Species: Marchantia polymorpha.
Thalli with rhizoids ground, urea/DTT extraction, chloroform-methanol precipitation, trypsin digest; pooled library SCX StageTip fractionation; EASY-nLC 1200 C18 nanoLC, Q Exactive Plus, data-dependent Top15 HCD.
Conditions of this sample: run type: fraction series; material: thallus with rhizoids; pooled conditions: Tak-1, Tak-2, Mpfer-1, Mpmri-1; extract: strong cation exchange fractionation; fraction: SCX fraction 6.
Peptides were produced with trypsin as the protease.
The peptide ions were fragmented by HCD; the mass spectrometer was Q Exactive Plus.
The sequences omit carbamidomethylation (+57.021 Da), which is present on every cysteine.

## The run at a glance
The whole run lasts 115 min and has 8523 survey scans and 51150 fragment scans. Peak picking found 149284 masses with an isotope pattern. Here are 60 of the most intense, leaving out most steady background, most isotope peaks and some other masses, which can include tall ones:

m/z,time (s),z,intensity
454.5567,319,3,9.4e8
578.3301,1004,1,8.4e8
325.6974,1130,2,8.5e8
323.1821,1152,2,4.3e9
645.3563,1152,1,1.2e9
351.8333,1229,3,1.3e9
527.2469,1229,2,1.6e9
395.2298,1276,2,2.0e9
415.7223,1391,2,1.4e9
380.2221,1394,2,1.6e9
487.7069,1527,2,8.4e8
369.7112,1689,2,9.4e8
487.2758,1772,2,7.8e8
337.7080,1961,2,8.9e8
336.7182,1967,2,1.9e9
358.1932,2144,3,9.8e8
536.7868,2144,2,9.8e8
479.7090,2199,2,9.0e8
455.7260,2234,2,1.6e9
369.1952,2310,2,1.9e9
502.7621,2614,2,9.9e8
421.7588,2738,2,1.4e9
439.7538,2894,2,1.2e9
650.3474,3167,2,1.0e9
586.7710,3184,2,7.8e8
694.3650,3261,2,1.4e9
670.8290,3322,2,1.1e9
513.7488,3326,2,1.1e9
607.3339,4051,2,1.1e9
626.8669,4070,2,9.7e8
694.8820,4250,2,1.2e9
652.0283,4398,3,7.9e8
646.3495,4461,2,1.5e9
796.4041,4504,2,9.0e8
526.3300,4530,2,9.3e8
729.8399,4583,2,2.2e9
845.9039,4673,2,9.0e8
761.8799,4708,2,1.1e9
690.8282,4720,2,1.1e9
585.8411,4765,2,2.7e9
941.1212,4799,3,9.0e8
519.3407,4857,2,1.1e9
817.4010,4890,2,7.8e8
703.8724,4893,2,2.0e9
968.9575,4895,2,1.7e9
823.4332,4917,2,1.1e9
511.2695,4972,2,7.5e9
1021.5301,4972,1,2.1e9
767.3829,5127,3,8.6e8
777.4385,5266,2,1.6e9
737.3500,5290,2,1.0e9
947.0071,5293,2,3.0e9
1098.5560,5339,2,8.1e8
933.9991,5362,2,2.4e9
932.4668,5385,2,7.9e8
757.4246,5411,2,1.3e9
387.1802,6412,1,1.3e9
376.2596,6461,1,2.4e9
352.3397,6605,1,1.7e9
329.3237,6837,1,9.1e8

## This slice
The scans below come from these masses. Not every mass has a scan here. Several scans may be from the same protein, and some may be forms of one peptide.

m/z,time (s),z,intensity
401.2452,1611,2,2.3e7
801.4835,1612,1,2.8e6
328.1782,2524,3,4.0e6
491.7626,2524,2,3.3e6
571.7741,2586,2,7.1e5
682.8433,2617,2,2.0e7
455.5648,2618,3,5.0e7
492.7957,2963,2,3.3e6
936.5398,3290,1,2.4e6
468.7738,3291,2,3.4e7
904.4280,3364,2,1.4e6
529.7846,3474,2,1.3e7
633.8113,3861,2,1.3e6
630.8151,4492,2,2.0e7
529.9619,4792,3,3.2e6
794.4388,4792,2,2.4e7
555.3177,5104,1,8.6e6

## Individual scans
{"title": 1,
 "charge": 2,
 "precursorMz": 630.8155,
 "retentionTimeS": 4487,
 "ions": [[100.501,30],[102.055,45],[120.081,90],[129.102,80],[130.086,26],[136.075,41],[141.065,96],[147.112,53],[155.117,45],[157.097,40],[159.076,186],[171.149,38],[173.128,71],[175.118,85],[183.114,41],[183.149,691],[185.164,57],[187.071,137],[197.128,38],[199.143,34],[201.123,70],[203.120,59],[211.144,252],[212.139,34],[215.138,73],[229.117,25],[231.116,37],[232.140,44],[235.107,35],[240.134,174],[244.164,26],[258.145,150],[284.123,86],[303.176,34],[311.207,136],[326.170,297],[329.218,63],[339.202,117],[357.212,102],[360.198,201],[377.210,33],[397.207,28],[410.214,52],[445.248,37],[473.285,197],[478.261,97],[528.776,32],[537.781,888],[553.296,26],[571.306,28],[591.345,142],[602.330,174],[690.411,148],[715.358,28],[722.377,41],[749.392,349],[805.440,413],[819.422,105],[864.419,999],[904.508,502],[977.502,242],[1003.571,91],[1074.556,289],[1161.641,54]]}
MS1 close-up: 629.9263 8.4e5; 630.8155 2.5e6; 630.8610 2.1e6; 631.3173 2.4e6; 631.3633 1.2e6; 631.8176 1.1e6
Matched peaks: y(1) = 175.118, y(2) = 232.140, y(3) = 303.176, y(4) = 360.198, y(5) = 473.285, y(7) = 749.392, y(8) = 864.419, y(9) = 977.502, y(10) = 1074.556, y(10)++ = 537.781, b(2) = 187.071, b(3) = 284.123, b(4) = 397.207, y(10)-H2O++ = 528.776, a(2) = 159.076, internal PI-CO = 183.149, internal ID-CO = 201.123, internal PI = 211.144, internal ID = 229.117, internal PID = 326.170, E immonium = 102.055, F immonium = 120.081
Candidate: GEPIDFELGAGR
Estimated confidence: very strong, 99%

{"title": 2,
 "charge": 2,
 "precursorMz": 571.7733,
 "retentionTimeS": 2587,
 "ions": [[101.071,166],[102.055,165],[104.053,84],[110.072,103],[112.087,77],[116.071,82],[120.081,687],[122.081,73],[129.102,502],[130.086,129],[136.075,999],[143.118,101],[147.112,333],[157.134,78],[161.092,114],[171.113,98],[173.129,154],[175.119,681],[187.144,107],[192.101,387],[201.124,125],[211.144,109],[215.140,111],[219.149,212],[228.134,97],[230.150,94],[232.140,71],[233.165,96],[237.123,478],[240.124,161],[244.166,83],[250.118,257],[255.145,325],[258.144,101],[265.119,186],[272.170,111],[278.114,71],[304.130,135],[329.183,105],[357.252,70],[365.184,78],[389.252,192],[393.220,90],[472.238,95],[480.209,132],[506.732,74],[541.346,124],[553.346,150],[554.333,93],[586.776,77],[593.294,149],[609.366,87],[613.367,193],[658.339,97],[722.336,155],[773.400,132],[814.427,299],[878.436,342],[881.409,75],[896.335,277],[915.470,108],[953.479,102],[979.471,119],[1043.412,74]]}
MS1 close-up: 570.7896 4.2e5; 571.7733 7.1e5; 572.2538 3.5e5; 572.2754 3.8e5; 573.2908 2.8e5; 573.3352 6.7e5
Matched peaks: y(1) = 147.112, y(3) = 365.184, y(4) = 480.209, y(5) = 593.294, y(6) = 722.336, y(9) = 979.471, b(2) = 265.119, y(1)-H2O = 129.102, y(1)-NH3 = 130.086, y(2)-CH4SO = 230.150, y(6)-CH4SO = 658.339, y(8)-CH4SO = 814.427, y(9)-CH4SO = 915.470, b(3)-H2O = 304.130, a(2) = 237.123, internal TGV = 258.144, E immonium = 102.055, M immonium = 104.053, Y immonium = 136.075
Candidate: YTGVELDAM[+15.9949]K
Estimated confidence: very strong, 99%

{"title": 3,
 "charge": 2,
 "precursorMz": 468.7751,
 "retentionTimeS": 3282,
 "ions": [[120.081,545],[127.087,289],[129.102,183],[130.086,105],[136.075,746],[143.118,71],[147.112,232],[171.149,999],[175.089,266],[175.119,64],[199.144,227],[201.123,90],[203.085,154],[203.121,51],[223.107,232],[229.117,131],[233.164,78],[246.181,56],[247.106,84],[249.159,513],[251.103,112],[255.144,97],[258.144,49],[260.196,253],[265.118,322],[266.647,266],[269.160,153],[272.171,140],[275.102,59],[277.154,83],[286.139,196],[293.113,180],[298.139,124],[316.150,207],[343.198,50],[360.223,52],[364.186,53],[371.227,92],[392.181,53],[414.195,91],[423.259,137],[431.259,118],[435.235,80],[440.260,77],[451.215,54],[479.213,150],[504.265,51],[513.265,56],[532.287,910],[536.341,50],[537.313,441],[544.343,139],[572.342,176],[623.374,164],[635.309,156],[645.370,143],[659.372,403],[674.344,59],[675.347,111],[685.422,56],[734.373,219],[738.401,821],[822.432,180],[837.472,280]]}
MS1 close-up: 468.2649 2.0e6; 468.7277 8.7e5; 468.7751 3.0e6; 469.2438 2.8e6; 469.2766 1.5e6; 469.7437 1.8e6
Matched peaks: y(1) = 147.112, y(2) = 260.196, y(3) = 423.259, y(4) = 536.341, y(5) = 623.374, y(6) = 738.401, y(7) = 837.472, b(2) = 199.144, y(1)-H2O = 129.102, y(1)-NH3 = 130.086, a(2) = 171.149, internal DSL-H2O = 298.139, internal DSL = 316.150, internal SLY = 364.186, internal DSLY = 479.213, Y immonium = 136.075
Candidate: VVDSLYLK
Estimated confidence: very strong, 99%

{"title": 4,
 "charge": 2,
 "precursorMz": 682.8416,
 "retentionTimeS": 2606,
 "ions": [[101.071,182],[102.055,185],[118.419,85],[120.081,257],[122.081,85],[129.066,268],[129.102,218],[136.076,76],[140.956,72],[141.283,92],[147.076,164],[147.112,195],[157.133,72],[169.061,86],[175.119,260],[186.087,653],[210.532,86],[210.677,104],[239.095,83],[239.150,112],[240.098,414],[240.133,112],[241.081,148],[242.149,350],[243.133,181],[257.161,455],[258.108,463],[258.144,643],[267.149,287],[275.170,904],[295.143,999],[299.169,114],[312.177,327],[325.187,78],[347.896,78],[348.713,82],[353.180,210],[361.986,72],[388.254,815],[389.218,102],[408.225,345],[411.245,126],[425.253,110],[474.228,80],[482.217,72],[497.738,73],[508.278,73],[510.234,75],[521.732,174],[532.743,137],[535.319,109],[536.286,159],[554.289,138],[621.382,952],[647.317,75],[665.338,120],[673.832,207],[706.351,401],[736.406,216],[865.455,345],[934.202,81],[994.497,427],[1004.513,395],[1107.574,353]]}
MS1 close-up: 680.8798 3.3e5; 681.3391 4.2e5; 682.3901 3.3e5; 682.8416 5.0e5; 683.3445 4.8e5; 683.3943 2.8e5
Matched peaks: y(1) = 175.119, y(2) = 312.177, y(3) = 411.245, y(5) = 621.382, y(6) = 736.406, y(7) = 865.455, y(8) = 994.497, y(9) = 1107.574, y(9)++ = 554.289, b(2) = 258.108, b(2)-H2O = 240.098, b(2)-NH3 = 241.081, b(3)-H2O = 353.180, a(1) = 102.055, precursor-H2O++ = 673.832, Q immonium = 101.071
Candidate: EQLEEDPIVHR
Estimated confidence: very strong, 99%

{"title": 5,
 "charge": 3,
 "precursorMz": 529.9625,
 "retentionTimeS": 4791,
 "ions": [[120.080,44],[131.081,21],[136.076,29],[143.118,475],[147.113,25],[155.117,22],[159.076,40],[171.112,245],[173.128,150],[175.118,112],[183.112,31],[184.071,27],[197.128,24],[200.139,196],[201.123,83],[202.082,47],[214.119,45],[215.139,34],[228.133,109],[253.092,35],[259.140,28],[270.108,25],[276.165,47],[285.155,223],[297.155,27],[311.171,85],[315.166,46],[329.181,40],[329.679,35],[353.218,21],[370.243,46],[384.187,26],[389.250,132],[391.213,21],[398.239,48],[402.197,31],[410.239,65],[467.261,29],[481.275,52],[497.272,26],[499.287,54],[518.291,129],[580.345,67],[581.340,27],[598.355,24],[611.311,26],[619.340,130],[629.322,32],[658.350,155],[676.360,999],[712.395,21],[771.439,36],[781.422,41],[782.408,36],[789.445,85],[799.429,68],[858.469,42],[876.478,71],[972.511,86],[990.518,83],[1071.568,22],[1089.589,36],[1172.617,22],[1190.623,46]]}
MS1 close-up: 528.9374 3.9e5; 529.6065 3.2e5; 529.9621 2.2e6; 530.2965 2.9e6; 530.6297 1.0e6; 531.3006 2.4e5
Matched peaks: y(1) = 175.118, y(2) = 276.165, y(3) = 389.250, y(4) = 518.291, y(5) = 619.340, y(6) = 676.360, y(7) = 789.445, y(8) = 876.478, y(9) = 990.518, y(10) = 1089.589, b(2) = 171.112, b(3) = 285.155, b(4) = 398.239, b(5) = 499.287, b(6) = 598.355, b(7) = 712.395, b(8) = 799.429, y(2)-NH3 = 259.140, y(6)-H2O = 658.350, y(6)-H2O++ = 329.679, y(7)-H2O = 771.439, y(8)-H2O = 858.469, y(9)-H2O = 972.511, y(10)-H2O = 1071.568, y(11)-H2O = 1172.617, b(5)-H2O = 481.275, b(6)-H2O = 580.345, b(8)-H2O = 781.422, b(8)-NH3 = 782.408, a(2) = 143.118, a(4) = 370.243, internal GT-CO = 131.081, internal GT = 159.076, internal TV-CO = 173.128, internal TV-H2O = 183.112, internal NS-H2O = 184.071, internal IT-H2O = 197.128, internal NI-CO = 200.139, internal TV = 201.123, internal NS = 202.082, internal VN = 214.119, internal IT = 215.139, internal NI = 228.133, internal TVN-H2O = 297.155, internal NIT-H2O = 311.171, internal TVN = 315.166, internal NIT = 329.181, internal TVNS = 402.197
Candidate: AVNITVNSIGTELTR
Estimated confidence: very strong, 99%

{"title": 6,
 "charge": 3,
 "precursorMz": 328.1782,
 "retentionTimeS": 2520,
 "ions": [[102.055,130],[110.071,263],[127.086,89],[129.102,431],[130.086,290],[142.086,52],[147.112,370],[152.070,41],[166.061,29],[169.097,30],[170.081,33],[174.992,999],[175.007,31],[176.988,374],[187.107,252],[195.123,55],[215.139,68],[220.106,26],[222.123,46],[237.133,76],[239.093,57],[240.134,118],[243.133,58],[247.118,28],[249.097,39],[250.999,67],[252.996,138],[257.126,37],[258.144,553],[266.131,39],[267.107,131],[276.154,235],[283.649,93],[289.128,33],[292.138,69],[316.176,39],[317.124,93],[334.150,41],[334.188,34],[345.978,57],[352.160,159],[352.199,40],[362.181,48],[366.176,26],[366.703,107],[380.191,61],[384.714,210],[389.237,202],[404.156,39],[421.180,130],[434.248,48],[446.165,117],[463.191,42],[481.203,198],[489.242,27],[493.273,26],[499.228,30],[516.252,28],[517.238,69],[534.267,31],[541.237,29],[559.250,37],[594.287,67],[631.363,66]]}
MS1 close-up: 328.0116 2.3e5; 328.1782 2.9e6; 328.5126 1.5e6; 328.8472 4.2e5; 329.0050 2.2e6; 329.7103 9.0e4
Matched peaks: y(1) = 147.112, y(2) = 276.154, y(3) = 389.237, y(3)++ = 195.123, y(5) = 631.363, y(6)++ = 384.714, y(7)++ = 434.248, b(3) = 352.160, b(4) = 481.203, b(5) = 594.287, y(1)-H2O = 129.102, y(1)-NH3 = 130.086, y(2)-H2O = 258.144, b(3)-H2O = 334.150, b(4)-H2O = 463.191, a(2) = 187.107, internal EL-CO = 215.139, internal VH = 237.133, internal EL = 243.133, internal HE-H2O = 249.097, internal HE = 267.107, internal HEL-H2O = 362.181, internal VHE = 366.176, internal HEL = 380.191, internal HELL = 493.273, E immonium = 102.055, H immonium = 110.071
Candidate: DVHELLEK
Estimated confidence: very strong, 99%

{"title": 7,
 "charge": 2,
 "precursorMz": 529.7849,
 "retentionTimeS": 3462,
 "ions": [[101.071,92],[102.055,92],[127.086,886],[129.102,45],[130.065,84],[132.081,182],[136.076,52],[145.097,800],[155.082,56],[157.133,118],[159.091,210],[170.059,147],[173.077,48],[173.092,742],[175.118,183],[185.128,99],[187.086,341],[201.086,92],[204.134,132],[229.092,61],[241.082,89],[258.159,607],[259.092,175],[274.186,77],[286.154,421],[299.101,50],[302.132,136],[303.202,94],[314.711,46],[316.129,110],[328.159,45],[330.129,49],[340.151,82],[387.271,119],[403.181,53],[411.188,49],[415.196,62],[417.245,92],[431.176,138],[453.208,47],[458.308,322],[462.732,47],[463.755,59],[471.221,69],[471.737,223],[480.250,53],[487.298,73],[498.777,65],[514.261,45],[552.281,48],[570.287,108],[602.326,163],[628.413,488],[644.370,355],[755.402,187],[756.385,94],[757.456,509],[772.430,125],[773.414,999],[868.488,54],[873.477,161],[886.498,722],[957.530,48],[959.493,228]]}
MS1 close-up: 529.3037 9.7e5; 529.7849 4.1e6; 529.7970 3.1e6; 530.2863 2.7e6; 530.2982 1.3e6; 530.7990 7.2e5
Matched peaks: y(2) = 204.134, y(3) = 303.202, y(4) = 417.245, y(6) = 644.370, y(7) = 773.414, y(8) = 959.493, y(8)++ = 480.250, b(2) = 286.154, b(3) = 415.196, y(1)-H2O = 129.102, y(5)-NH3 = 514.261, y(7)-H2O = 755.402, y(7)-NH3 = 756.385, y(8)-NH3++ = 471.737, a(2) = 258.159, internal NNV = 328.159, internal EINN = 471.221, E immonium = 102.055, W immonium = 159.091
Candidate: VWEINNVGK
Estimated confidence: very strong, 99%
Likely co-fragmented peptide: TAEEVAALVR (2+, m/z 529.80): b(2) = 173.092, y(1) = 175.118, y(2) = 274.186, b(3) = 302.132, y(3) = 387.271, b(4) = 431.176, y(4) = 458.308, y(6) = 628.413, y(7) = 757.456, y(8) = 886.498, y(9) = 957.530

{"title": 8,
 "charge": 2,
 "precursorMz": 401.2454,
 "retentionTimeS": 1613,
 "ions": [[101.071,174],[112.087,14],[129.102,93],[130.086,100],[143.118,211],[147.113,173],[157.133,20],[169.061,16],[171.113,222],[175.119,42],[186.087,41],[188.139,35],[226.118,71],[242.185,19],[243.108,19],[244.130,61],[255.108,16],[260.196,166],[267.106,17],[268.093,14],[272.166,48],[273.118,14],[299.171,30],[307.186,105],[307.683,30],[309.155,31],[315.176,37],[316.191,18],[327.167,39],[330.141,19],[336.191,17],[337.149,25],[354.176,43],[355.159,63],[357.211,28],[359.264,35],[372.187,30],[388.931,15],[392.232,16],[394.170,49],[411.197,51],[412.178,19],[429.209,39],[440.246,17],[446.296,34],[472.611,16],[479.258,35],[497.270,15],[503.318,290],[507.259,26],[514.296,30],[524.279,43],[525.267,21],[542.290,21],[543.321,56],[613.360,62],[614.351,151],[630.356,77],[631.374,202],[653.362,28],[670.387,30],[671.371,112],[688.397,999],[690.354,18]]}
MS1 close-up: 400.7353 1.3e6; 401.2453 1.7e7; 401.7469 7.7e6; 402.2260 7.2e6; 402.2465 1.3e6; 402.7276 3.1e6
Matched peaks: y(1) = 147.113, y(2) = 260.196, y(3) = 359.264, y(4) = 446.296, y(5) = 503.318, y(6) = 631.374, y(6)++ = 316.191, y(7) = 688.397, b(2) = 171.113, b(3) = 299.171, b(6) = 542.290, y(1)-H2O = 129.102, y(1)-NH3 = 130.086, y(2)-H2O = 242.185, y(6)-H2O = 613.360, y(6)-NH3 = 614.351, y(6)-H2O++ = 307.186, y(7)-H2O = 670.387, y(7)-NH3 = 671.371, y(7)-NH3++ = 336.191, b(6)-H2O = 524.279, b(6)-NH3 = 525.267, a(2) = 143.118, a(6) = 514.296, internal GQ = 186.087, internal GSV-H2O = 226.118, internal GQG = 243.108, internal GSV = 244.130, internal QGS-H2O = 255.108, internal QGS = 273.118, internal GQGS = 330.141, internal GSVI = 357.211, internal QGSV = 372.187, Q immonium = 101.071
Candidate: LGQGSVIK
Estimated confidence: very strong, 99%

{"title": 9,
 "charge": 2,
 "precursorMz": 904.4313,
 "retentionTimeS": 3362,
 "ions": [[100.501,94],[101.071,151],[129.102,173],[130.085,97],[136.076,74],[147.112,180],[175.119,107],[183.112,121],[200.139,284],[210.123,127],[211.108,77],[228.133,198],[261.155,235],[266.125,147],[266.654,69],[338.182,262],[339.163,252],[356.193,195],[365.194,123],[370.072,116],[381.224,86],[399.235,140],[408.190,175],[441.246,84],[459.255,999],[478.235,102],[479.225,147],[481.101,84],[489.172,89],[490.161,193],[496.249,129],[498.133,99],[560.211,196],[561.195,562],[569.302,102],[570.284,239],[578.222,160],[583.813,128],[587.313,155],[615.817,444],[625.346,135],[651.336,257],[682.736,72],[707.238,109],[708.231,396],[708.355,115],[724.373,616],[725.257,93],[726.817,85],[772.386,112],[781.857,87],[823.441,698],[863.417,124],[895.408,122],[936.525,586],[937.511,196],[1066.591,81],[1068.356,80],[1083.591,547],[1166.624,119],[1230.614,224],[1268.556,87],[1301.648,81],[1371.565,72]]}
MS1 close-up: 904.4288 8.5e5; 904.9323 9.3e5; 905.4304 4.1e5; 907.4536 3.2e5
Matched peaks: nothing assigned
Candidate: none found

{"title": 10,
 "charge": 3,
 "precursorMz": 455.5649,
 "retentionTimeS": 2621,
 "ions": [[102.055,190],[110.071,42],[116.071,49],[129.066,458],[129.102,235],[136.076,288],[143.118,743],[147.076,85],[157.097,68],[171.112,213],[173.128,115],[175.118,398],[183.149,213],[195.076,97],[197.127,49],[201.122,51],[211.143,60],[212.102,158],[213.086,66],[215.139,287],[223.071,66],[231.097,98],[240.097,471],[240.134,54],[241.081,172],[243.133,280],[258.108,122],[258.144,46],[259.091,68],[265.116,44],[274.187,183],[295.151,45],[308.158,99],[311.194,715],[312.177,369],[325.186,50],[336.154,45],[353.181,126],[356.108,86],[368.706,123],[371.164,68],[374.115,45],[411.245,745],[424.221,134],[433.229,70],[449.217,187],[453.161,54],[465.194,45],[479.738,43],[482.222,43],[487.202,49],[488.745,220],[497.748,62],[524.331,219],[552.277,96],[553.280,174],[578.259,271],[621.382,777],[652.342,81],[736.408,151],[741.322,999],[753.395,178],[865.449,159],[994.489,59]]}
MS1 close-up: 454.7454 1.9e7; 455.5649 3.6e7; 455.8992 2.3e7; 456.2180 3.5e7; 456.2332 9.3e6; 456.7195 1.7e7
The same neutral mass as scan 4, at another charge and at about the same time. Shared peaks include scan 4's b(2), y(1), y(2), y(3), y(5), y(6), y(7) and y(8).
Matched peaks: y(1) = 175.118, y(2) = 312.177, y(3) = 411.245, y(4) = 524.331, y(5) = 621.382, y(5)++ = 311.194, y(6) = 736.408, y(6)++ = 368.706, y(7) = 865.449, y(7)++ = 433.229, y(8) = 994.489, y(8)++ = 497.748, b(2) = 258.108, y(2)-NH3 = 295.151, y(7)-H2O++ = 424.221, y(8)-H2O++ = 488.745, b(2)-H2O = 240.097, b(2)-NH3 = 241.081, b(3)-H2O = 353.181, b(4)-H2O = 482.222, a(1) = 102.055, internal PI-CO = 183.149, internal PI = 211.143, internal DP = 213.086, internal LE-CO = 215.139, internal EE-CO = 231.097, internal LE = 243.133, internal EE = 259.091, internal LEED = 487.202, H immonium = 110.071
Candidate: EQLEEDPIVHR
Estimated confidence: very strong, 99%

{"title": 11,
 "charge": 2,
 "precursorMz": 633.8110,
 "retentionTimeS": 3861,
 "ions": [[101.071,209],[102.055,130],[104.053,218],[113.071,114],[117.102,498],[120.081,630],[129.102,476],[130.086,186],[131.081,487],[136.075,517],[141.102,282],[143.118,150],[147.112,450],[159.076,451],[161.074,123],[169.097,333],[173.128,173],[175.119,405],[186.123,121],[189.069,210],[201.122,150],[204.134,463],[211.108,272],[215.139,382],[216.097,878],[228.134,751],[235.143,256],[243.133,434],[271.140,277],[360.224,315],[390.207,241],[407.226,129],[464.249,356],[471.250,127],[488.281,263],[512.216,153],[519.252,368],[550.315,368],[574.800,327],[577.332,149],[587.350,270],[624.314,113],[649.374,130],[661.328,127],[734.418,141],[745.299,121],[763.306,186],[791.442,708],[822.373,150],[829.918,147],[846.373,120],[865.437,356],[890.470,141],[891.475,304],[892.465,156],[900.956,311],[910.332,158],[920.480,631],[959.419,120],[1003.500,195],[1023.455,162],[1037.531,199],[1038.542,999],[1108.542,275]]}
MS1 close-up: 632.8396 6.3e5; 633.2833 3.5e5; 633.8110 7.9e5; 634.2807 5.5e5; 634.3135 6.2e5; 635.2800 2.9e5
Matched peaks: y(1) = 147.112, y(2) = 204.134, y(4) = 360.224, y(5) = 488.281, y(6) = 587.350, y(7) = 734.418, y(8) = 791.442, y(9) = 920.480, y(11) = 1108.542, b(2) = 159.076, b(3) = 216.097, y(1)-H2O = 129.102, y(1)-NH3 = 130.086, y(2)-H2O = 186.123, y(5)-NH3 = 471.250, a(2) = 131.081, Q immonium = 101.071, E immonium = 102.055, M immonium = 104.053, F immonium = 120.081
Candidate: SAGMEGFVQGVGK
Estimated confidence: very strong, 99%
Likely co-fragmented peptide: VQFNQALGPYK (2+, m/z 632.84): b(2) = 228.134, y(3) = 407.226, y(4) = 464.249, y(5) = 577.332, y(8) = 890.470

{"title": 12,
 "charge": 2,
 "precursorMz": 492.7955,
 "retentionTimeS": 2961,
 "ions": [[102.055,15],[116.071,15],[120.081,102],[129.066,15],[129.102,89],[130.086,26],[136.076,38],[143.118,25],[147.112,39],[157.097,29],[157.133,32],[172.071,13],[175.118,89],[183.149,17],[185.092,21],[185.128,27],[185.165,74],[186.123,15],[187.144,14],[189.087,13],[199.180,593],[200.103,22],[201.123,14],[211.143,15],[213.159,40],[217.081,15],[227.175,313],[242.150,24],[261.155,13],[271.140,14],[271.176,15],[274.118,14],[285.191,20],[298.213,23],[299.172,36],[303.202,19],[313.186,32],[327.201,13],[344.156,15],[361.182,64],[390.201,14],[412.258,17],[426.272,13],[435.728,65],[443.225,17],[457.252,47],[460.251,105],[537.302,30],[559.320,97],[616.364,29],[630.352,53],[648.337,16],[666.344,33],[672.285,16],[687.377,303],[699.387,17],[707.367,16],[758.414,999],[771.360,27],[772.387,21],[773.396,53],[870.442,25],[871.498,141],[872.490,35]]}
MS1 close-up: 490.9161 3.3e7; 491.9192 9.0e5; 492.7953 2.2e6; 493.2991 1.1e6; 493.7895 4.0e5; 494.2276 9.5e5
Matched peaks: y(1) = 175.118, y(3) = 361.182, y(4) = 460.251, y(5) = 559.320, y(6) = 630.352, y(7) = 687.377, y(8) = 758.414, y(9) = 871.498, b(2) = 227.175, b(3) = 298.213, b(5) = 426.272, y(3)-NH3 = 344.156, y(4)-NH3 = 443.225, a(2) = 199.180, internal AG = 129.066, internal VG-CO = 129.102, internal VG = 157.097, internal LA-CO = 157.133, internal LA = 185.128, internal AGA = 200.103, internal LAG = 242.150, internal AGAV = 299.172, internal LAGA = 313.186, internal GAVV = 327.201, E immonium = 102.055
Candidate: ILAGAVVGER
Estimated confidence: very strong, 99%

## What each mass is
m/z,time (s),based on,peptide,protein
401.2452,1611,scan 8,LGQGSVIK,a variant or close relative of peptidylprolyl isomerase (A0AAF6AVZ9)
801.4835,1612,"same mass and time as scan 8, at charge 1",LGQGSVIK,a variant or close relative of peptidylprolyl isomerase (A0AAF6AVZ9)
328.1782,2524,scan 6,DVHELLEK,V-type proton ATPase subunit (A0A176WB61)
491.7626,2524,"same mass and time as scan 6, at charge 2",DVHELLEK,V-type proton ATPase subunit (A0A176WB61)
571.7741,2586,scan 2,YTGVELDAM[+15.9949]K,PCI domain-containing protein (A0A176VSE1)
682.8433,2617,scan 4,EQLEEDPIVHR,PCI domain-containing protein (A0A176VSE1)
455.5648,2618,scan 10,EQLEEDPIVHR,PCI domain-containing protein (A0A176VSE1)
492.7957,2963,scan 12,ILAGAVVGER,Complex III subunit 9 (A0AAF6BVU0)
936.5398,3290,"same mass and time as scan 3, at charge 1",VVDSLYLK,PCI domain-containing protein (A0A176VSE1)
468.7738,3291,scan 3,VVDSLYLK,PCI domain-containing protein (A0A176VSE1)
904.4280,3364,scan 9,unknown,-
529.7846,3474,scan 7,VWEINNVGK,Complex III subunit 9 (A0AAF6BVU0)
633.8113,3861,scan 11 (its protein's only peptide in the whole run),SAGMEGFVQGVGK,Peroxin/Ferlin domain-containing protein (A0A176VPH3) (rests on one peptide)
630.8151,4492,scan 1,GEPIDFELGAGR,peptidylprolyl isomerase (A0AAF6AVZ9)
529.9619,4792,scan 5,AVNITVNSIGTELTR,V-type proton ATPase subunit (A0A176WB61)
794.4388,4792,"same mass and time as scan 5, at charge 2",AVNITVNSIGTELTR,V-type proton ATPase subunit (A0A176WB61)
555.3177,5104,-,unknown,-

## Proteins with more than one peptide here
- Scans 1 and 8: 2 peptides of peptidylprolyl isomerase (Mp_3g00760, A0AAF6AVZ9) or of its close relatives.
- Scans 2, 3, 4 and 10: 3 peptides of PCI domain-containing protein (AXG93_620s1090, A0A176VSE1). These scans cover residues 408-417, 440-450 and 539-546 of its 552 residues.
- Scans 5 and 6: 2 peptides of V-type proton ATPase subunit (AXG93_1762s1020, A0A176WB61). These scans cover residues 121-128 and 220-234 of its 351 residues.
- Scans 7 and 12: 2 peptides of Complex III subunit 9 (Mp_7g03630, A0AAF6BVU0). These scans cover residues 30-39 and 48-56 of its 73 residues.